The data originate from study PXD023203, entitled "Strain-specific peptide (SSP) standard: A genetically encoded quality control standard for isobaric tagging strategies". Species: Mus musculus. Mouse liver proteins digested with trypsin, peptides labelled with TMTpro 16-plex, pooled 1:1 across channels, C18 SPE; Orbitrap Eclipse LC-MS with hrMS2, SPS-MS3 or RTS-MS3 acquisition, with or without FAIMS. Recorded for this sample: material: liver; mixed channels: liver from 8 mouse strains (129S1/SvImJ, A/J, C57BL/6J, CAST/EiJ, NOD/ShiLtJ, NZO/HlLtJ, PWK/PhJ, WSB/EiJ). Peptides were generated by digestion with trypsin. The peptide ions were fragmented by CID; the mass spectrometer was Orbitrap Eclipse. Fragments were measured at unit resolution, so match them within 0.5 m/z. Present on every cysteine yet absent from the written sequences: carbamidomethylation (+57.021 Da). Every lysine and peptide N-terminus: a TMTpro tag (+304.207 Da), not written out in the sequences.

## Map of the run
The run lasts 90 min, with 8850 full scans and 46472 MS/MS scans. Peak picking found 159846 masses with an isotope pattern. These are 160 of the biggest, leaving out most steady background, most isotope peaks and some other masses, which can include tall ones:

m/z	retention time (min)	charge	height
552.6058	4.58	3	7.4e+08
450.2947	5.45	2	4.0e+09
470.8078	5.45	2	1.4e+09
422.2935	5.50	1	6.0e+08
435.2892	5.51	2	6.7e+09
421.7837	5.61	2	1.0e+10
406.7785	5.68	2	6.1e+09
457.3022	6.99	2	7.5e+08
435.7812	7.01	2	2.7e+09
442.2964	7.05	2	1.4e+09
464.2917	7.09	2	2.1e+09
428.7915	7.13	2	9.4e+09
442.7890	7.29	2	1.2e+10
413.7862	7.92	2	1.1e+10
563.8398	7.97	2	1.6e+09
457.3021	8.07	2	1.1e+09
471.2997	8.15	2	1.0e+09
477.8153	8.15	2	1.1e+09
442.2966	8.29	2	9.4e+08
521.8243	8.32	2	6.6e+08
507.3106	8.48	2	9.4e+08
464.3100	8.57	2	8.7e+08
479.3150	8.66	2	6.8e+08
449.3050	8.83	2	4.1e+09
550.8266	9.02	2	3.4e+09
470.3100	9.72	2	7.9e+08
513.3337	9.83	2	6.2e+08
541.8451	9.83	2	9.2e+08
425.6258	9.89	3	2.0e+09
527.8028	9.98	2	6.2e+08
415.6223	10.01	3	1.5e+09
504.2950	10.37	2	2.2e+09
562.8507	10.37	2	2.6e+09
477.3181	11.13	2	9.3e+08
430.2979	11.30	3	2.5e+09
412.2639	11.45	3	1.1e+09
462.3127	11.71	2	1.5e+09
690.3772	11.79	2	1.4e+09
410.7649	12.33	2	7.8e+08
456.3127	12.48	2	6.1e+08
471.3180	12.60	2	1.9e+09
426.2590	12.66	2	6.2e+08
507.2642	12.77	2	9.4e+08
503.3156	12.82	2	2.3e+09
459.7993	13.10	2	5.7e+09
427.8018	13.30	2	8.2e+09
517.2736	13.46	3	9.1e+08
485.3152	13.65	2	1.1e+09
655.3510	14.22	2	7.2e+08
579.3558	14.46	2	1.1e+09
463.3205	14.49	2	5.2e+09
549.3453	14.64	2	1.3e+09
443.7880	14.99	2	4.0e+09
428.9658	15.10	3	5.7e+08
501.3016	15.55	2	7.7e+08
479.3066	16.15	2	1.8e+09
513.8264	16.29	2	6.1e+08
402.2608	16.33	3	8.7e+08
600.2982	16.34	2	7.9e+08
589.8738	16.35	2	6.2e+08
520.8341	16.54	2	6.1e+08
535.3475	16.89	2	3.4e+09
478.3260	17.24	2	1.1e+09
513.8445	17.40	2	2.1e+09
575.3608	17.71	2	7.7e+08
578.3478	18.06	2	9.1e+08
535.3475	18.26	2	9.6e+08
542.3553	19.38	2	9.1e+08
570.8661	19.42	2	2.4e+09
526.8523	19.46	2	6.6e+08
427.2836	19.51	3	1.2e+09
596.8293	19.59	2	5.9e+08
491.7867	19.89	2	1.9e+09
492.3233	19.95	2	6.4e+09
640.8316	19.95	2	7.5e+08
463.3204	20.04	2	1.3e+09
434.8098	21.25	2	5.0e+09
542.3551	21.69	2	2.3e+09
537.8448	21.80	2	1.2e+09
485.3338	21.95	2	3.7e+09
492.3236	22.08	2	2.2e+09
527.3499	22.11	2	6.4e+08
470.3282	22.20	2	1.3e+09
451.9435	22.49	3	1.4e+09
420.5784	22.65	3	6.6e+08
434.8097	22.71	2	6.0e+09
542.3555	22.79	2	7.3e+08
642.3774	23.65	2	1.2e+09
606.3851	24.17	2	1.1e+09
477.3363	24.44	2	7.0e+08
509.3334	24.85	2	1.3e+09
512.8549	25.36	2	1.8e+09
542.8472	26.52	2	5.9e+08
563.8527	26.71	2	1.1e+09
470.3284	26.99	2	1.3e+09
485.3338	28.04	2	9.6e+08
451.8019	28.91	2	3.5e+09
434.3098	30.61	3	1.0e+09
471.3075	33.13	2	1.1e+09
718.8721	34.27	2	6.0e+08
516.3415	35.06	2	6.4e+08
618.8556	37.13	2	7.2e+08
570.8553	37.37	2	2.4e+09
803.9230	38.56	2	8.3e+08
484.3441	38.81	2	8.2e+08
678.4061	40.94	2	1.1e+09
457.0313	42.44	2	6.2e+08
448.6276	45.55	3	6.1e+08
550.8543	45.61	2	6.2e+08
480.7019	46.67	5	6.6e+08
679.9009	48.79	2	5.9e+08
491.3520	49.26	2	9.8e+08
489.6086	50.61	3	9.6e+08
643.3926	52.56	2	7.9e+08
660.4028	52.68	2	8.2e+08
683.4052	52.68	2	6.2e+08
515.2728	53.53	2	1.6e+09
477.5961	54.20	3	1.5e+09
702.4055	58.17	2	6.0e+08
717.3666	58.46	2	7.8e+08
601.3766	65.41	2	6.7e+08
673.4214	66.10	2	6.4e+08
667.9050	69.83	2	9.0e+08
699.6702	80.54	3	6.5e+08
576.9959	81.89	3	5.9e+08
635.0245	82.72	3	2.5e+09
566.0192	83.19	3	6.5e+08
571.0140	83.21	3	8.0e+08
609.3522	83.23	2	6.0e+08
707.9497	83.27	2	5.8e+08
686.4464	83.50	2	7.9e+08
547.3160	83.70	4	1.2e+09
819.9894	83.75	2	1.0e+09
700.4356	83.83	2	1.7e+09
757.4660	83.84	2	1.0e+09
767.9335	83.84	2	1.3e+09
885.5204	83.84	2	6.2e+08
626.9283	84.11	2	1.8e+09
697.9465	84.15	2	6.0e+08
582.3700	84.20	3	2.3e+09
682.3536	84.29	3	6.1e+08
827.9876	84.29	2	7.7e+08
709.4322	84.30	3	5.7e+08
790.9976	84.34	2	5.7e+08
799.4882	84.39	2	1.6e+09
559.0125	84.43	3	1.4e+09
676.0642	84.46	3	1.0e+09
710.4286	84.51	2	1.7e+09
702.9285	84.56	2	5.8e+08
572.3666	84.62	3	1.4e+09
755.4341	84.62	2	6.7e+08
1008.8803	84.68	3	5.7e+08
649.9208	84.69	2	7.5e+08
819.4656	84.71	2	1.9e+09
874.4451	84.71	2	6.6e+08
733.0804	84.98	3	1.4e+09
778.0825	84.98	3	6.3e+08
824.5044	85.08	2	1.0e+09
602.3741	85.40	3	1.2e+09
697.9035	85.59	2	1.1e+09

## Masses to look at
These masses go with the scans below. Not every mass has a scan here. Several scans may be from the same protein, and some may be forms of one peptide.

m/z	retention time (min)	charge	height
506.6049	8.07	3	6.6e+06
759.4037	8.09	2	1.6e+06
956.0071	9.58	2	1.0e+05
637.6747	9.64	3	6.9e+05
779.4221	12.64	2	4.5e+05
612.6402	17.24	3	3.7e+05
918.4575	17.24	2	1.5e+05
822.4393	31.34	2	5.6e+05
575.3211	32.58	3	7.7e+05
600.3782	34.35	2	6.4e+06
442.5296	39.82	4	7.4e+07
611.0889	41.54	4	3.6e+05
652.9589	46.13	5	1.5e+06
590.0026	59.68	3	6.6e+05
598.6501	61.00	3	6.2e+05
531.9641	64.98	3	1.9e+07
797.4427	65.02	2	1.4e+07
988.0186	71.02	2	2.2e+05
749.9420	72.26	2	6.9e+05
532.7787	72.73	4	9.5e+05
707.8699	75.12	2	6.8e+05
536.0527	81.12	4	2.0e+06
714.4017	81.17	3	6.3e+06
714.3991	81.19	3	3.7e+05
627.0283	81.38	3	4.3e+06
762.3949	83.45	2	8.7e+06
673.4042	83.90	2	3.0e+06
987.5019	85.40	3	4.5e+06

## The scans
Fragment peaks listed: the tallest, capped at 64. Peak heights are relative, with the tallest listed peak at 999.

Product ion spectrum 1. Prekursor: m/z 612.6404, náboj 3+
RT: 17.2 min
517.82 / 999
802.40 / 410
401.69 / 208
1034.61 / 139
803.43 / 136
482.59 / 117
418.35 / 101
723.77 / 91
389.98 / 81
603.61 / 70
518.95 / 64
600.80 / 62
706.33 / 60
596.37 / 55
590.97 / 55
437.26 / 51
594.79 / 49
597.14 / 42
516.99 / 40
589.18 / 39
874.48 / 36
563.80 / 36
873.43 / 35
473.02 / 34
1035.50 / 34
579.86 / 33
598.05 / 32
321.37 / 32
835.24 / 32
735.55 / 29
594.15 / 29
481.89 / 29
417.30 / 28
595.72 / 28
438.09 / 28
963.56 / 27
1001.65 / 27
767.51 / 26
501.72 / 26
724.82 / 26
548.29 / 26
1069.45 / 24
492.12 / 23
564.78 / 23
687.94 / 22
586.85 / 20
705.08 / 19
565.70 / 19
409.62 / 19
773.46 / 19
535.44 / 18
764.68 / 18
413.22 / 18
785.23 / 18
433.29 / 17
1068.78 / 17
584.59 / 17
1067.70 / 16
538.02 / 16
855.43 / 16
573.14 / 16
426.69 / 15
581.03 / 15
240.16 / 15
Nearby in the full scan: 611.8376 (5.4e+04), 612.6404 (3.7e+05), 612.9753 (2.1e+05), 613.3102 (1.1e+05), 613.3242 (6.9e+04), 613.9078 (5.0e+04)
Assignments: [(401.69, "y7++"), (418.35, "b5++"), (437.26, "y8++"), (517.82, "b7++"), (548.29, "b2+"), (706.33, "b4+"), (723.77, "b11++"), (767.51, "b12++"), (802.40, "y7+"), (803.43, "y7+ iso1"), (873.43, "y8+"), (963.56, "b6+"), (1034.61, "b7+"), (1035.50, "b7+ iso1")]
Interpretation: DQSAEQAPSDLSQR (almost certain, 99%)

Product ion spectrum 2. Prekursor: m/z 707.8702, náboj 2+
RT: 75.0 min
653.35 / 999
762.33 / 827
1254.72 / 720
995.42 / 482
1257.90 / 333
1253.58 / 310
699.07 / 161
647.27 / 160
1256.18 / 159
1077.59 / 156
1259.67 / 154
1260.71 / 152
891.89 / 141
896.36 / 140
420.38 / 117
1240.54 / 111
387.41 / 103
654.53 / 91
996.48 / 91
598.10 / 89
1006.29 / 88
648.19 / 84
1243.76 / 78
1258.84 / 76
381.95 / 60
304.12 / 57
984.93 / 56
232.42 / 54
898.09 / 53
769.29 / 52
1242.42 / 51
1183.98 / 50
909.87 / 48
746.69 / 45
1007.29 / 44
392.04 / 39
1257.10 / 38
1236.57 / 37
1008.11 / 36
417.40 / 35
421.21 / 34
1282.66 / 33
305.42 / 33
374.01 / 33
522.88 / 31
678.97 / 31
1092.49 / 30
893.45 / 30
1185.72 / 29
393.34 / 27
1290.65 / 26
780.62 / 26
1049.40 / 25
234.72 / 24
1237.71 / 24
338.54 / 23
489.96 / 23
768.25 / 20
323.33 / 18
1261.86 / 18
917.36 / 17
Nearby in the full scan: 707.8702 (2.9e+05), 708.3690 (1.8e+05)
Assignments: [(420.38, "b1+"), (421.21, "b1+ iso1"), (647.27, "b3+"), (648.19, "b3+ iso1"), (653.35, "y5+"), (654.53, "y5+ iso1"), (699.07, "precursor-H2O++"), (762.33, "b4+"), (768.25, "y6+"), (893.45, "b5+"), (896.36, "y7+"), (995.42, "y8+"), (996.48, "y8+ iso1"), (1077.59, "b7+"), (1240.54, "b8+")]
Interpretation: DVQDMLAYR (almost certain, 99%)

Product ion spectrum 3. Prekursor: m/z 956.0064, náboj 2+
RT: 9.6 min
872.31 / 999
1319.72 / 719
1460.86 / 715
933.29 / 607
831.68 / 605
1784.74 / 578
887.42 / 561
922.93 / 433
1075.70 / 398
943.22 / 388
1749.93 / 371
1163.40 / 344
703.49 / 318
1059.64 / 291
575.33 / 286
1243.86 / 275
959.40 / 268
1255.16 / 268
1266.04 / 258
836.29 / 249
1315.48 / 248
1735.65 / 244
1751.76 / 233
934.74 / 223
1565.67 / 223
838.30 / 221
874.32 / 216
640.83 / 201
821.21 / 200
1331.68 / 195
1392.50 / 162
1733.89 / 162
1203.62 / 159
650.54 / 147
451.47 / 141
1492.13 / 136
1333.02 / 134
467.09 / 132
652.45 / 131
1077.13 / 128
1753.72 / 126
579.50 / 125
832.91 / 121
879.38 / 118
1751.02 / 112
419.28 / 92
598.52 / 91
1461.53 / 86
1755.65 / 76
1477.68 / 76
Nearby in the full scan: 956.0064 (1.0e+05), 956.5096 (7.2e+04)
Assignments: [(419.28, "a2+"), (451.47, "y1+"), (575.33, "b3+"), (579.50, "y2+"), (703.49, "b4+"), (831.68, "b5+"), (1075.70, "b7+"), (1203.62, "b8+"), (1319.72, "y8-NH3+"), (1460.86, "b10+")]
Interpretation: AAQQQEDQEQK (almost certain, 99%)

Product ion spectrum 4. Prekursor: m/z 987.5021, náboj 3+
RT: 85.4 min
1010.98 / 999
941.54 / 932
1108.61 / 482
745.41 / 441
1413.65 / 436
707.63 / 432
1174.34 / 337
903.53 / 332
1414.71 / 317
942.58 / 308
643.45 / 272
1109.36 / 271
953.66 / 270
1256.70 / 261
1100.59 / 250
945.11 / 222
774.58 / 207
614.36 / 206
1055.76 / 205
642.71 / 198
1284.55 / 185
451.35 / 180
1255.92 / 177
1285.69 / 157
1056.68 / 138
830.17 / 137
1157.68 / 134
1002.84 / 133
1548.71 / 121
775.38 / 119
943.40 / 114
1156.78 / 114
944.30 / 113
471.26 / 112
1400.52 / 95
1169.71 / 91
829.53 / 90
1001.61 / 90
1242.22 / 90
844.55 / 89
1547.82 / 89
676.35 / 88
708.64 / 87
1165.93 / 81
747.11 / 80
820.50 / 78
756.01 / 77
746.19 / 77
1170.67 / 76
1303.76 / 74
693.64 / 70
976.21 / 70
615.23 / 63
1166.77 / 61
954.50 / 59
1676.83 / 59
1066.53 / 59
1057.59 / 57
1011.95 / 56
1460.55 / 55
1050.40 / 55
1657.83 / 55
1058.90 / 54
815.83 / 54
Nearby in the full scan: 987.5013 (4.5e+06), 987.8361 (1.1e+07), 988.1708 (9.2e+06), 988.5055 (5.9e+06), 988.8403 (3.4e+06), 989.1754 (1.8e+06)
Assignments: [(451.35, "y1+"), (471.26, "y5++"), (614.36, "y2+"), (615.23, "y2+ iso1"), (642.71, "b8++"), (676.35, "b3+"), (707.63, "b9++"), (745.41, "y3+"), (756.01, "b10++"), (774.58, "y10++"), (820.50, "b11-H2O++"), (829.53, "b11++"), (844.55, "y4+"), (941.54, "y5+"), (942.58, "y5+ iso1"), (953.66, "b13++"), (1001.61, "b14-H2O++"), (1058.90, "b15++"), (1108.61, "b16++"), (1169.71, "b7+"), (1170.67, "b7+ iso1"), (1174.34, "b17++"), (1255.92, "b18++ or y18-H2O++"), (1284.55, "b8+"), (1303.76, "y8+"), (1413.65, "b9+"), (1414.71, "b9+ iso1"), (1547.82, "y10+"), (1657.83, "b11+"), (1676.83, "y11+")]
Interpretation: QWGHNELDEPFFTNPVMYK (almost certain, 99%)

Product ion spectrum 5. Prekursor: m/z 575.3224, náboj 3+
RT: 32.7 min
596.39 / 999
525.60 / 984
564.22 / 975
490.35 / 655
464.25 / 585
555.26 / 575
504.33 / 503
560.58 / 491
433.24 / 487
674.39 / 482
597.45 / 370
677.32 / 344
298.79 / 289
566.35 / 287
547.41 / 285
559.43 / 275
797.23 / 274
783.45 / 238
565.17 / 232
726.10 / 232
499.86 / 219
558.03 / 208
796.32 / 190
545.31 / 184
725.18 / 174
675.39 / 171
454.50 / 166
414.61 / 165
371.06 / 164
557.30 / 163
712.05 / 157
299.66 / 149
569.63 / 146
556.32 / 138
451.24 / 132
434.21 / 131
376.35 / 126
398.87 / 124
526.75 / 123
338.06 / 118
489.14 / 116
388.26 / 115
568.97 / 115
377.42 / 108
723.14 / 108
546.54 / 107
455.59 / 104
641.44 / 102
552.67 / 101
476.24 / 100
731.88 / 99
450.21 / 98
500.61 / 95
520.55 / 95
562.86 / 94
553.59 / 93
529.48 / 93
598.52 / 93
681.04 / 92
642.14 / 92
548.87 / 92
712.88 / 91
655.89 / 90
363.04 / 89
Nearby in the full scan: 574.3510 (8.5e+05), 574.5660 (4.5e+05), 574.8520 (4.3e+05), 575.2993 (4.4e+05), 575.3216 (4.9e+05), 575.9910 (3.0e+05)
Assignments: [(398.87, "y8++"), (433.24, "b1+"), (434.21, "b1+ iso1"), (464.25, "b7++"), (499.86, "b8++"), (525.60, "y11++"), (555.26, "b9-H2O++"), (564.22, "b9++"), (596.39, "y6+"), (641.44, "b11++"), (674.39, "b4+"), (675.39, "b4+ iso1"), (677.32, "b12++"), (796.32, "y8+")]
Interpretation: QPGSPGVAEPGAPVR as its M+1 isotope (almost certain, 99%)

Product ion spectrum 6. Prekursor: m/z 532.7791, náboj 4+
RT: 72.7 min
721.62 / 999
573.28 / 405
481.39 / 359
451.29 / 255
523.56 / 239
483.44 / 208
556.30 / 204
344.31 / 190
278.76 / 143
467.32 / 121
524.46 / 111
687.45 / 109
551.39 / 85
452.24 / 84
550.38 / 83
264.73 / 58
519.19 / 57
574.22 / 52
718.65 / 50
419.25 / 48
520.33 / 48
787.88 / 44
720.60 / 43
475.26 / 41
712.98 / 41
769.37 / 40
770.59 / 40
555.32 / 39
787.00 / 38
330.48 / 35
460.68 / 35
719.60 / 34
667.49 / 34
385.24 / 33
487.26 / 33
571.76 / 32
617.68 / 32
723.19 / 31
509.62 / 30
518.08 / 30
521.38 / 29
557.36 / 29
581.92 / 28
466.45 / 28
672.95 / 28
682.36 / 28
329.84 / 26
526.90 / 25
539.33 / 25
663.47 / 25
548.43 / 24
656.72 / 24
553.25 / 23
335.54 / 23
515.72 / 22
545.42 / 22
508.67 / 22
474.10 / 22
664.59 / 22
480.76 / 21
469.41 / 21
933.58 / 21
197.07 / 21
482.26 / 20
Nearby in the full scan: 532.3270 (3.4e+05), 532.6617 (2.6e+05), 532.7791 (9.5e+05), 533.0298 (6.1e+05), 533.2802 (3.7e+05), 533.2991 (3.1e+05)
Assignments: [(278.76, "b2++"), (344.31, "b3++"), (419.25, "b1+"), (481.39, "y12+++"), (483.44, "y8++"), (545.42, "y4+"), (556.30, "b2+"), (557.36, "b2+ iso1"), (573.28, "b7-H2O++"), (672.95, "y11++"), (682.36, "y5+"), (687.45, "b3+"), (721.62, "y12++"), (787.00, "y13++")]
Interpretation: NHMPYTDAVLHEIQR (almost certain, 99%)

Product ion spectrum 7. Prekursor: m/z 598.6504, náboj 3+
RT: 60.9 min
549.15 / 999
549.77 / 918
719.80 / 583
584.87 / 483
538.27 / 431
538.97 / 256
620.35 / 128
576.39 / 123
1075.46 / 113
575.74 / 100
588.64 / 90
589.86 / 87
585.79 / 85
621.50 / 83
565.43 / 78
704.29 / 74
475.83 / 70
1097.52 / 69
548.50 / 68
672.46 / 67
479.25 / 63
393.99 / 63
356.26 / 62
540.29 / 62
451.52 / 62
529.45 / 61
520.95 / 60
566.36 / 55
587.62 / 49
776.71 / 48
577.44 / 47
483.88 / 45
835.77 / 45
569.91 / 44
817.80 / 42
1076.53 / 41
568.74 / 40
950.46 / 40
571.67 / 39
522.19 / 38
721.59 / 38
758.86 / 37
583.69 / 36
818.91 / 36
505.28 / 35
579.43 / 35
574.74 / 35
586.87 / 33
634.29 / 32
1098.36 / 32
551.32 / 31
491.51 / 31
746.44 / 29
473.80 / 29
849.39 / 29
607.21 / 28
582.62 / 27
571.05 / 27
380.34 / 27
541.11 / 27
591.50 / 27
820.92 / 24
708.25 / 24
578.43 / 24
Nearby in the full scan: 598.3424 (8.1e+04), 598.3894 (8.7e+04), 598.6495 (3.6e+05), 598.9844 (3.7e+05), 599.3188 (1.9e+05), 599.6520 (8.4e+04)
Assignments: [(479.25, "y4+"), (538.27, "y9++ or b7++"), (607.21, "y5+"), (620.35, "b3+"), (849.39, "y7+"), (1075.46, "y9+"), (1076.53, "y9+ iso1")]
Interpretation: SVEVPEELQVHSH (almost certain, 99%)

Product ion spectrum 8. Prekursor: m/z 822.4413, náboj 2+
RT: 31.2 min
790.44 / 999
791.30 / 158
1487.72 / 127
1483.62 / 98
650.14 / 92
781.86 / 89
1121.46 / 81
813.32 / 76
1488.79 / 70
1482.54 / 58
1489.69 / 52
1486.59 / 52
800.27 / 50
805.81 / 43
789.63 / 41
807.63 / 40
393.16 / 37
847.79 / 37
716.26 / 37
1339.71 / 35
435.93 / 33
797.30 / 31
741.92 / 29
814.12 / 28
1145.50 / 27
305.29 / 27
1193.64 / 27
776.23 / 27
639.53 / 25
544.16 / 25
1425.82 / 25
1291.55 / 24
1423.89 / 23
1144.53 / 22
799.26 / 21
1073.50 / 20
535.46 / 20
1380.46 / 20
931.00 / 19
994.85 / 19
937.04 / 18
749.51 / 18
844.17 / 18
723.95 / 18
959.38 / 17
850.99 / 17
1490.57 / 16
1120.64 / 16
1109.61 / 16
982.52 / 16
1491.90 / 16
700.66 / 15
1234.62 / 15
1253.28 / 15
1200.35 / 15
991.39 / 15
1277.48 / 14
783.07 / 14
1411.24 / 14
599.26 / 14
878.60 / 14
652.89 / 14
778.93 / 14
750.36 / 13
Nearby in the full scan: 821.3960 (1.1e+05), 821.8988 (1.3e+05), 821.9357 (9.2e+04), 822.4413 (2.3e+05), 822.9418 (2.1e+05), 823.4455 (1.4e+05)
Assignments: [(650.14, "b3+"), (797.30, "b4+"), (813.32, "precursor-H2O++"), (1193.64, "b8+")]
Interpretation: MVDM[Oxidation]PANNK (highly likely, 90%)

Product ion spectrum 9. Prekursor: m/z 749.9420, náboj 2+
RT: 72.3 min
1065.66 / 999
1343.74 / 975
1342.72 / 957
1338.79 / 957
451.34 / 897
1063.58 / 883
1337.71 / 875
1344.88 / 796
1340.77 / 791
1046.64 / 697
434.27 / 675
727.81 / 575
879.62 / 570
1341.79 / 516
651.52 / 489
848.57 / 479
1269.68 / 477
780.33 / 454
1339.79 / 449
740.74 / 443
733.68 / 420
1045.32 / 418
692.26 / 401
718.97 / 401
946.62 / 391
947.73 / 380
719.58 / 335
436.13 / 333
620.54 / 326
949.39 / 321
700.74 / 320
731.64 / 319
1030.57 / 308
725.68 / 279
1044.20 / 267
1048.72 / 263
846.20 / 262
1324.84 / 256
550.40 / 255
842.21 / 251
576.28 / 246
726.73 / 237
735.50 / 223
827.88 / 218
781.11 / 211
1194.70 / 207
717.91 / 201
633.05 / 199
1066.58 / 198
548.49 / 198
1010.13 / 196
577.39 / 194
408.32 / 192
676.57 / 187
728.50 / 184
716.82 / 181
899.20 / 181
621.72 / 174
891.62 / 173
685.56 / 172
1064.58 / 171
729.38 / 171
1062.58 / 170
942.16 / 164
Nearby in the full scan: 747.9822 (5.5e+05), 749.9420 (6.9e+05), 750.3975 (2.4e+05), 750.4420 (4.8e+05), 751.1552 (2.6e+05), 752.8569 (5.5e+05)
Assignments: [(434.27, "b1+"), (451.34, "y1+"), (550.40, "y2+"), (620.54, "b2+"), (621.72, "b2+ iso1"), (651.52, "y3+"), (719.58, "b3+"), (740.74, "precursor-H2O++"), (780.33, "y4+"), (848.57, "b4+"), (879.62, "y5+"), (949.39, "b5+"), (1048.72, "b6+"), (1065.66, "y6+"), (1066.58, "y6+ iso1")]
Interpretation: EWVETVK (almost certain, 99%)

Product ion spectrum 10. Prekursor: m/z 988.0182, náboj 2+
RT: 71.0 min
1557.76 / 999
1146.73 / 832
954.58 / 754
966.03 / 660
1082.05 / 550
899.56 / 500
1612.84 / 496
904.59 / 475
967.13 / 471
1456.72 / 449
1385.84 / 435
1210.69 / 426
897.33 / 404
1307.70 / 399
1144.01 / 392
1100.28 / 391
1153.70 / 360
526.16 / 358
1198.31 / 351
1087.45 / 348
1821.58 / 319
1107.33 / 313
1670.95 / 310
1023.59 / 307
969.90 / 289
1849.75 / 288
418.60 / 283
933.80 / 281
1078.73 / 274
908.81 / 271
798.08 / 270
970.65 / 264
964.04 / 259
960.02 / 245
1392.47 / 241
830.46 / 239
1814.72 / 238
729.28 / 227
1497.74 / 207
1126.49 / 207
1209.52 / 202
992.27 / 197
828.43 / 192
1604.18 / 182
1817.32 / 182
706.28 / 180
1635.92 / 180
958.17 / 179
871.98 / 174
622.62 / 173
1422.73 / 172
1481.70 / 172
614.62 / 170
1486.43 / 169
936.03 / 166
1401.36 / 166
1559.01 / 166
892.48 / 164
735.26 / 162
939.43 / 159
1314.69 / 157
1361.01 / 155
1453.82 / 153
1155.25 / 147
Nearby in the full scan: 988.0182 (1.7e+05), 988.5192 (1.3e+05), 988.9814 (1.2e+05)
Assignments: [(706.28, "y6+"), (1078.73, "y10+"), (1385.84, "y13+"), (1456.72, "y14+"), (1497.74, "b12+"), (1557.76, "y15+"), (1612.84, "b13+")]
Interpretation: ITASGYTTGIEVDSTR (highly likely, 90%)

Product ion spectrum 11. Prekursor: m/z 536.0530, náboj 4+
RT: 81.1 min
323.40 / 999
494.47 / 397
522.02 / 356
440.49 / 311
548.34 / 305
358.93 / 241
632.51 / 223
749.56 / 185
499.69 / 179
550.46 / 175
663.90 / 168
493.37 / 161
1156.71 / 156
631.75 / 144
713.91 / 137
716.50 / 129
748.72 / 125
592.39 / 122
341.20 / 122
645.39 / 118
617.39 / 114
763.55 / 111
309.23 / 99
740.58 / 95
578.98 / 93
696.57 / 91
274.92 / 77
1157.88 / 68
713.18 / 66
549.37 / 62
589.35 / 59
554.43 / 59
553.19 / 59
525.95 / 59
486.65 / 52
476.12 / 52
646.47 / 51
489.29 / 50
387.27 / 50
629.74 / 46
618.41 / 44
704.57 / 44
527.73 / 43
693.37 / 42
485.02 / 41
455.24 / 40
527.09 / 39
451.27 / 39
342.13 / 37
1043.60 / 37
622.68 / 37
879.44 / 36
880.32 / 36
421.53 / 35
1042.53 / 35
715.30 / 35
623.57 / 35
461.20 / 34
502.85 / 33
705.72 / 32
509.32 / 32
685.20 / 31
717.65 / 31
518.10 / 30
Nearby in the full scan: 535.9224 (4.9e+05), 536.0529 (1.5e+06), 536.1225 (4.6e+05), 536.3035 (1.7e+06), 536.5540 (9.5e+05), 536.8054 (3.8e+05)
Assignments: [(309.23, "b3++"), (323.40, "y3++"), (358.93, "b4++"), (387.27, "y4++"), (440.49, "b5++"), (451.27, "y1+"), (489.29, "b2+"), (493.37, "y6++"), (522.02, "b6++"), (548.34, "y2+"), (549.37, "y2+ iso1"), (550.46, "y7++"), (578.98, "b7++"), (589.35, "a3+"), (617.39, "b3+"), (631.75, "y8++"), (645.39, "y3+"), (646.47, "y3+ iso1"), (716.50, "b4+"), (717.65, "b4+ iso1"), (748.72, "b10++"), (879.44, "b5+"), (1042.53, "b6+"), (1156.71, "b7+"), (1157.88, "b7+ iso1")]
Interpretation: AIQVYYNPDQPPK (almost certain, 99%)

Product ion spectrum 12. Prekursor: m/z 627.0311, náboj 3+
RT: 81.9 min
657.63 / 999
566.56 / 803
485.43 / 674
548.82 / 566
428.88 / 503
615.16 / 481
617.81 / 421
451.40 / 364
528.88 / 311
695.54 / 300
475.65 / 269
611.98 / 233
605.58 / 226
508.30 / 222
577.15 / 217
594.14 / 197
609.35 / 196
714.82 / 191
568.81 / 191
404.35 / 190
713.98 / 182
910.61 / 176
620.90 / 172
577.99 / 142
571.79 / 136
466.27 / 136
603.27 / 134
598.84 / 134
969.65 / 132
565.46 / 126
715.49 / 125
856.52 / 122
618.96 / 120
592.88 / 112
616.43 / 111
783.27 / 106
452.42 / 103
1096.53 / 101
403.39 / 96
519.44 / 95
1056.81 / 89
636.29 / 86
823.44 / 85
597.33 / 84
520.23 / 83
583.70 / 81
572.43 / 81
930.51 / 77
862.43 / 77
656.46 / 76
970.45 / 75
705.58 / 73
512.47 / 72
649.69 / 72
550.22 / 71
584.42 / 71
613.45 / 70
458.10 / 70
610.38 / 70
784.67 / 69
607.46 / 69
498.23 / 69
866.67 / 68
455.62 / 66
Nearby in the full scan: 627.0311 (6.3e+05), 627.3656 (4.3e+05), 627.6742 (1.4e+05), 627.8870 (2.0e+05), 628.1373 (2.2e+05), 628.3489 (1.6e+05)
Assignments: [(404.35, "b1+"), (428.88, "b6++"), (451.40, "y1+"), (452.42, "y1+ iso1"), (485.43, "b7++"), (512.47, "y6++"), (528.88, "b8++"), (566.56, "y2+"), (572.43, "b3+"), (592.88, "b9++"), (657.63, "b10++"), (695.54, "y3+"), (823.44, "y4+"), (910.61, "y5+"), (969.65, "b7+"), (970.45, "b7+ iso1"), (1056.81, "b8+")]
Interpretation: VPAANVLSQES[Formyl]K (highly likely, 90%)

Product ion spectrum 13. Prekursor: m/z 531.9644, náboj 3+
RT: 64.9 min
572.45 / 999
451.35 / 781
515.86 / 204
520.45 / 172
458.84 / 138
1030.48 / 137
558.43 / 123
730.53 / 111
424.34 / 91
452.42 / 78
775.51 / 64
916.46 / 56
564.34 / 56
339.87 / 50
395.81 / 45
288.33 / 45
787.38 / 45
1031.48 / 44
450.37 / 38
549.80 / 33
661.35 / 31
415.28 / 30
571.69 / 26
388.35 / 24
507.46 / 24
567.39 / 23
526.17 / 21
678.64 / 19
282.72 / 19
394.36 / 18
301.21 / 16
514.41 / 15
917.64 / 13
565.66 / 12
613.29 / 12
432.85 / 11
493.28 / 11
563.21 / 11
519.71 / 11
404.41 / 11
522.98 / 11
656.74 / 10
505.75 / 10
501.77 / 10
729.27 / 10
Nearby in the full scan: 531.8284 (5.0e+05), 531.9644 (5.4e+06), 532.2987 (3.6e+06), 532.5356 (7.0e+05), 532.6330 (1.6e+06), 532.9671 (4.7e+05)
Assignments: [(339.87, "y3++"), (451.35, "y1+"), (452.42, "y1+ iso1"), (458.84, "b5++"), (515.86, "b6++"), (526.17, "precursor-H2O+++"), (564.34, "y2+"), (567.39, "b2+"), (572.45, "b7++"), (661.35, "y3-NH3+"), (730.53, "b3+"), (787.38, "b4+"), (916.46, "b5+"), (917.64, "b5+ iso1"), (1030.48, "b6+"), (1031.48, "b6+ iso1")]
Interpretation: DFYGENIK (almost certain, 99%)

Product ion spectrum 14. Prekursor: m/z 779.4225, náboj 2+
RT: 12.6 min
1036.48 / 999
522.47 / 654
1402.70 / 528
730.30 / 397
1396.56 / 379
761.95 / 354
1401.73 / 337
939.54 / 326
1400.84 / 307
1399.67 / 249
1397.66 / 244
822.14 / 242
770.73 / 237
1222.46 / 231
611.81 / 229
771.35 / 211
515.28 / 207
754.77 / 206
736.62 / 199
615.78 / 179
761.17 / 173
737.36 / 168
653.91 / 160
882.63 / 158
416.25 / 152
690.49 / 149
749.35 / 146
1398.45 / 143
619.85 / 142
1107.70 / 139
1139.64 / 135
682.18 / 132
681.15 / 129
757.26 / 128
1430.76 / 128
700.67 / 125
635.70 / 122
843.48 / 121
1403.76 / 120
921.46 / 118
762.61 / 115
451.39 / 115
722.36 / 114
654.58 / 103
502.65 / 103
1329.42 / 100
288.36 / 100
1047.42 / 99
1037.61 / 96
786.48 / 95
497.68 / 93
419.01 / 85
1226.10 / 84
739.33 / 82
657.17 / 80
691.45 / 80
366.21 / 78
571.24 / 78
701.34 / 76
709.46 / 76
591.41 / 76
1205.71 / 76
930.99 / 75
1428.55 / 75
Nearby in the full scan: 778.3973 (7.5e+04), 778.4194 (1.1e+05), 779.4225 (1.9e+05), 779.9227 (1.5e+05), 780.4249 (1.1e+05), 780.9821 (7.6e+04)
Assignments: [(451.39, "y1+"), (515.28, "b2-H2O+"), (522.47, "y2+"), (690.49, "b4-NH3+"), (691.45, "b4-NH3+ iso1"), (736.62, "y4+"), (770.73, "precursor-H2O++"), (921.46, "b6+"), (1036.48, "b7+"), (1037.61, "b7+ iso1"), (1107.70, "b8+"), (1139.64, "y8+")]
Interpretation: NNSSDVDAK (almost certain, 98%)

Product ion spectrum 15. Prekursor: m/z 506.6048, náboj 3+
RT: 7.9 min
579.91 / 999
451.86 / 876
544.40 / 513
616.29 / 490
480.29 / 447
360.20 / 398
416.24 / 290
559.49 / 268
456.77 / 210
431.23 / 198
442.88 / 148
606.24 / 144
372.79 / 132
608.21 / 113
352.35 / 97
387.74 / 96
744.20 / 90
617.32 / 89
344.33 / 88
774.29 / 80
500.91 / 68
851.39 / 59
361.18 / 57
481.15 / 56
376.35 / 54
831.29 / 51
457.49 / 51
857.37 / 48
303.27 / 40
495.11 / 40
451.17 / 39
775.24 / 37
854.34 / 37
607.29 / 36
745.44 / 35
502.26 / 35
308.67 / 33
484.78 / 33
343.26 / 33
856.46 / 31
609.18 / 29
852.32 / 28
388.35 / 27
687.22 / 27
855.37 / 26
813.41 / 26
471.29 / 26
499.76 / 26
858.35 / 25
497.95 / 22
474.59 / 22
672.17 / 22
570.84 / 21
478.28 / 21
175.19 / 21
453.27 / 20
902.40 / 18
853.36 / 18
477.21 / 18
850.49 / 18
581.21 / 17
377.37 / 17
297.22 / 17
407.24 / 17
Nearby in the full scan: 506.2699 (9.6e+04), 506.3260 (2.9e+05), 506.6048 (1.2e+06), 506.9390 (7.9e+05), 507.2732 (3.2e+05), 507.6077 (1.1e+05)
Assignments: [(175.19, "y1+"), (303.27, "y2+"), (308.67, "y7++"), (344.33, "y8++"), (352.35, "b4++"), (360.20, "y3+"), (361.18, "y3+ iso1"), (372.79, "y9++"), (376.35, "b1+"), (377.37, "b1+ iso1"), (387.74, "b5++"), (416.24, "b6++"), (431.23, "y4+"), (442.88, "b7-H2O++"), (451.86, "b7++"), (456.77, "y11++"), (480.29, "b8++"), (502.26, "y5+"), (544.40, "b10++"), (559.49, "y6+"), (579.91, "b11++"), (606.24, "b3+"), (607.29, "b3+ iso1"), (608.21, "b12++"), (616.29, "y7+"), (617.32, "y7+ iso1"), (687.22, "y8+"), (744.20, "y9+"), (774.29, "b5+"), (775.24, "b5+ iso1"), (813.41, "b6-H2O+"), (831.29, "b6+"), (902.40, "b7+")]
Interpretation: ATEPAGAGGAAGQR (almost certain, 99%)

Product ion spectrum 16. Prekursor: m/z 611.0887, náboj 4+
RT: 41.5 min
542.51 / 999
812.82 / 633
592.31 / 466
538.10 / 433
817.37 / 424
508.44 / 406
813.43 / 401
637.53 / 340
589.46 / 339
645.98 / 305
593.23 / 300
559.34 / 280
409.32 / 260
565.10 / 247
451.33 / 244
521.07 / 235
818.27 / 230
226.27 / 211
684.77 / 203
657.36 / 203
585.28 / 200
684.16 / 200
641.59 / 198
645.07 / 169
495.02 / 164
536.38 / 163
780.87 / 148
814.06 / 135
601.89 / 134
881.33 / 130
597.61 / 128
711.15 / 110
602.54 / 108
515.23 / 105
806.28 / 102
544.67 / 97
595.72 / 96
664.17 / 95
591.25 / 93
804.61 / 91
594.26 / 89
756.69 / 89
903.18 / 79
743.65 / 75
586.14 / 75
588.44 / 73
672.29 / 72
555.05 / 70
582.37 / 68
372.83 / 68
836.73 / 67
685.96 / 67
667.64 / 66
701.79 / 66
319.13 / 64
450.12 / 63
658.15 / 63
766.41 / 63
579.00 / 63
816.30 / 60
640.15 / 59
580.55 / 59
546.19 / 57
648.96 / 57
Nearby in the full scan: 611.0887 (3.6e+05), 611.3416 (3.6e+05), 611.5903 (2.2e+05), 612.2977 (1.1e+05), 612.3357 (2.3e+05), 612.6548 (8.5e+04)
Assignments: [(226.27, "y1++"), (451.33, "y1+"), (508.44, "y2+"), (515.23, "b7++"), (542.51, "y9+++"), (565.10, "b8++"), (585.28, "y10+++"), (592.31, "b3+"), (637.53, "y3+"), (657.36, "y6++"), (766.41, "y4+"), (780.87, "b9++"), (812.82, "y9++"), (817.37, "b5+"), (818.27, "b5+ iso1"), (881.33, "y5+"), (903.18, "b11++")]
Interpretation: TDAPQPDVKDEEGK (almost certain, 99%)

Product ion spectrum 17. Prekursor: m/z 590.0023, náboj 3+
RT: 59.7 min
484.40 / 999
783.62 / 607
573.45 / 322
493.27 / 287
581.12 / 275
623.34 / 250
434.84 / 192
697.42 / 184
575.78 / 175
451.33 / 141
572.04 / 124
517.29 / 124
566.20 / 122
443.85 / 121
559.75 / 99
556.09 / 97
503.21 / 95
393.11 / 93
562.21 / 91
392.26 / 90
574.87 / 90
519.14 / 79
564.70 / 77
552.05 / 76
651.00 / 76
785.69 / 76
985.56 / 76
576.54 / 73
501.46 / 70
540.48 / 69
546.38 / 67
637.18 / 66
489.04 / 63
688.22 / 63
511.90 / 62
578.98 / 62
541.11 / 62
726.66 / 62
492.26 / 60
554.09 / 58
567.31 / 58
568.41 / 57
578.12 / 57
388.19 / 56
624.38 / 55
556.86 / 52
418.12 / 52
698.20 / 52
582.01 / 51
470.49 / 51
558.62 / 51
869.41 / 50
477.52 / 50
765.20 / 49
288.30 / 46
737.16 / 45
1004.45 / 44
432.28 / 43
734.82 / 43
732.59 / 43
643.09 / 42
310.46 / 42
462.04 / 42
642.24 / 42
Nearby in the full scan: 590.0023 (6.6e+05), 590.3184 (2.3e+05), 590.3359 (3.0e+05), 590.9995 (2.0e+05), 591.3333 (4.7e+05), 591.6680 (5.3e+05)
Assignments: [(392.26, "y4++"), (393.11, "b5++"), (434.84, "b6-H2O++"), (443.85, "b6++"), (451.33, "y1+"), (484.40, "b7-H2O++"), (492.26, "y6++"), (493.27, "b7++"), (566.20, "y2+"), (567.31, "y2+ iso1"), (573.45, "b8++"), (623.34, "y3+"), (624.38, "y3+ iso1"), (697.42, "b4-NH3+"), (783.62, "y4+"), (985.56, "b7+")]
Interpretation: IPQAATVCGDK (almost certain, 99%)

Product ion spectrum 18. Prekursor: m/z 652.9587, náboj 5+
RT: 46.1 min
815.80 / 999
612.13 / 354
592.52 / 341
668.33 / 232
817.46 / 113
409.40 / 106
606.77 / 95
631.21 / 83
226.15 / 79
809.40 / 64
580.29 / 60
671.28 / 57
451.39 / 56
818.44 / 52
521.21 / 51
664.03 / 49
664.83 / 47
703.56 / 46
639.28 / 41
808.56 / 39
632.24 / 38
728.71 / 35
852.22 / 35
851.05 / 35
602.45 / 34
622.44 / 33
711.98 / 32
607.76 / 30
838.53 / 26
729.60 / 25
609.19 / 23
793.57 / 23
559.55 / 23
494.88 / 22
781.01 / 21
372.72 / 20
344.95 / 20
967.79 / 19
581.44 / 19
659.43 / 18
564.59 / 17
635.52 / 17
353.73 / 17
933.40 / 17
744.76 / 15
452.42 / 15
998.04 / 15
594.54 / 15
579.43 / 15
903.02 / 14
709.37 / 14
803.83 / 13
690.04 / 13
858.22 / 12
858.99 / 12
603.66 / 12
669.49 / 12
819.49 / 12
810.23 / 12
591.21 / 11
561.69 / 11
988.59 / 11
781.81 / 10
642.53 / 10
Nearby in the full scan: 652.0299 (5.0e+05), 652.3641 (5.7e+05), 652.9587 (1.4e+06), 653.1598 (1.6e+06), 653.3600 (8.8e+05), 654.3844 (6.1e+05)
Against scan 16, the neutral mass is about 819.43 Da heavier. The peaks in common include that scan's b3+, b5+, b9++, y1+ and y1++. Moved by the same mass, divided by the ion's charge: that scan's y9+++ to 815.80 (y13+++ here).
Assignments: [(226.15, "y1++"), (409.40, "b5++"), (451.39, "y1+"), (452.42, "y1+ iso1"), (521.21, "b2+"), (580.29, "y2+"), (581.44, "y2+ iso1"), (592.52, "b3+"), (781.01, "b9++"), (793.57, "y8++"), (815.80, "y13+++"), (817.46, "b5+"), (818.44, "b5+ iso1"), (851.05, "y9++")]
Interpretation: TDAPQPDVKDEEGKEEEK (almost certain, 99%)

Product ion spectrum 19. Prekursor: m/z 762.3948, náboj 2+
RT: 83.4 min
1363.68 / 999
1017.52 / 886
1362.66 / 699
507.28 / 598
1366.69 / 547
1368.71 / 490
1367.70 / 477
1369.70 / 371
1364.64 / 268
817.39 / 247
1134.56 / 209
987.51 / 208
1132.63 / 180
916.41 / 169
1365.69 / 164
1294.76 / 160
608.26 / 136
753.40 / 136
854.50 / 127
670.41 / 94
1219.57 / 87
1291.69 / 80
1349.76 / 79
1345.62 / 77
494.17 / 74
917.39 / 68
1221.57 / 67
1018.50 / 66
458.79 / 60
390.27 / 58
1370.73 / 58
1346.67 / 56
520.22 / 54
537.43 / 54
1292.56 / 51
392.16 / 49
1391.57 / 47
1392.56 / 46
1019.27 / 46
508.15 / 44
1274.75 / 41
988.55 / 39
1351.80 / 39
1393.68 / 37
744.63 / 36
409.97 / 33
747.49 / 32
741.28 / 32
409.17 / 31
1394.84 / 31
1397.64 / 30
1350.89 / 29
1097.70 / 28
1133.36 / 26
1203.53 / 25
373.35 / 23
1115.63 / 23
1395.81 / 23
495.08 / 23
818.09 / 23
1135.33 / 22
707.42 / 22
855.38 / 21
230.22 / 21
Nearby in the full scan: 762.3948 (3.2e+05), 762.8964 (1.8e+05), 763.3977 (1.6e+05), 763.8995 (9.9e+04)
Assignments: [(390.27, "y4+"), (392.16, "b1+"), (507.28, "b2+"), (508.15, "b2+ iso1"), (520.22, "y5-NH3+"), (537.43, "y5+"), (608.26, "y6+"), (670.41, "b3+"), (707.42, "y7+"), (753.40, "precursor-H2O++"), (817.39, "b4+"), (854.50, "y8+"), (855.38, "y8+ iso1"), (916.41, "b5+"), (917.39, "b5+ iso1"), (987.51, "b6+"), (988.55, "b6+ iso1"), (1017.52, "y9+"), (1018.50, "y9+ iso1"), (1132.63, "y10+"), (1134.56, "b7+"), (1203.53, "b8-H2O+"), (1221.57, "b8+"), (1274.75, "b9-H2O+"), (1349.76, "b10+"), (1350.89, "b10+ iso1")]
Interpretation: SDYFVAFSAGR (almost certain, 99%)

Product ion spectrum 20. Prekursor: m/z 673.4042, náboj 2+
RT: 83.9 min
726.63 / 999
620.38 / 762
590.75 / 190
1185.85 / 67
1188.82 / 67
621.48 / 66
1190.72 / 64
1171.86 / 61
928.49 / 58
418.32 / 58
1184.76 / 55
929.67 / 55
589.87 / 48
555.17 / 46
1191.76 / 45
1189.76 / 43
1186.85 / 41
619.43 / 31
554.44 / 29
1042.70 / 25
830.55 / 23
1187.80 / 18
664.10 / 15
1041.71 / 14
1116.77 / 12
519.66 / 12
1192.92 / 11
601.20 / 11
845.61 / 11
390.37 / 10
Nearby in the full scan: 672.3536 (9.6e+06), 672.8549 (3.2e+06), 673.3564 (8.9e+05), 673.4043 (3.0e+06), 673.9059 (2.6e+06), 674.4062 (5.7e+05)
Assignments: [(390.37, "a1+"), (418.32, "b1+"), (620.38, "b3+"), (621.48, "b3+ iso1"), (726.63, "y6+"), (830.55, "b5+"), (928.49, "y8+"), (1042.70, "b7+"), (1171.86, "b8+")]
Interpretation: LSDPLVLER (almost certain, 99%)

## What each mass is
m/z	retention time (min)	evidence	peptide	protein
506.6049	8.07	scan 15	ATEPAGAGGAAGQR	Slc35a3
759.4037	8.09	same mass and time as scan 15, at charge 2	ATEPAGAGGAAGQR	Slc35a3
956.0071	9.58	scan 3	AAQQQEDQEQK	Igbp1
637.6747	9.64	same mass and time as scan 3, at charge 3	AAQQQEDQEQK	Igbp1
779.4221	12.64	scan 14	NNSSDVDAK	Ctif
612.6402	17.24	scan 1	DQSAEQAPSDLSQR	Vcpip1
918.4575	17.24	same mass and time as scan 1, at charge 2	DQSAEQAPSDLSQR	Vcpip1
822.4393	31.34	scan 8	MVDM[Oxidation]PANNK	Mettl26
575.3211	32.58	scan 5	QPGSPGVAEPGAPVR as its M+1 isotope	Slc35a3
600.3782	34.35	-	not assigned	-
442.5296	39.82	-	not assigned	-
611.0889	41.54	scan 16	TDAPQPDVKDEEGK	Canx
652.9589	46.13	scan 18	TDAPQPDVKDEEGKEEEK	Canx
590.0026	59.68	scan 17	IPQAATVCGDK	Sec16b
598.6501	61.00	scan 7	SVEVPEELQVHSH	Dhtkd1
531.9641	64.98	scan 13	DFYGENIK	Aldh3a2
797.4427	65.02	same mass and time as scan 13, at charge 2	DFYGENIK	Aldh3a2
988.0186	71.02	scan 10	ITASGYTTGIEVDSTR	Dtx3l
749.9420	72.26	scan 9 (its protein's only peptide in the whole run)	EWVETVK	Nmnat1 (rests on one peptide)
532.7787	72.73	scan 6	NHMPYTDAVLHEIQR	Cyp2c70
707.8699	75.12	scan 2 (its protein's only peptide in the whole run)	DVQDMLAYR	Fpgt (rests on one peptide)
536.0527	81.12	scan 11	AIQVYYNPDQPPK	Fgg
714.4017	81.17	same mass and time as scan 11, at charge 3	AIQVYYNPDQPPK	Fgg
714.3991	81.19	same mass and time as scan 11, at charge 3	AIQVYYNPDQPPK	Fgg
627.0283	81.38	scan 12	VPAANVLSQES[Formyl]K	Ivd
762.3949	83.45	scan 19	SDYFVAFSAGR	Cyp2c70
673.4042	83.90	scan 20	LSDPLVLER	Sec16b
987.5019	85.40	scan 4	QWGHNELDEPFFTNPVMYK	Dhtkd1

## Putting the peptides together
- Scans 4 and 7: 2 peptides of 2-oxoadipate dehydrogenase complex component E1 (Dhtkd1, A2ATU0). These scans cover residues 433-451 and 539-551 of its 921 residues.
- Scans 5 and 15: 2 peptides of Solute carrier family 35 (UDP-N-acetylglucosamine (UDP-GlcNAc) transporter), member 3 (Slc35a3, E9Q3V2). These scans cover residues 90-103 and 112-126 of its 202 residues.
- Scans 6 and 19: 2 peptides of Cytochrome P450 2C70 (Cyp2c70, Q91W64). These scans cover residues 342-356 and 421-431 of its 489 residues.
- Scans 16 and 18: 2 peptides of Calnexin (Canx, P35564). These scans cover residues 518-535 of its 591 residues.
- Scans 17 and 20: 2 peptides of Protein transport protein Sec16B (Sec16b, Q91XT4). These scans cover residues 502-512 and 673-681 of its 1051 residues.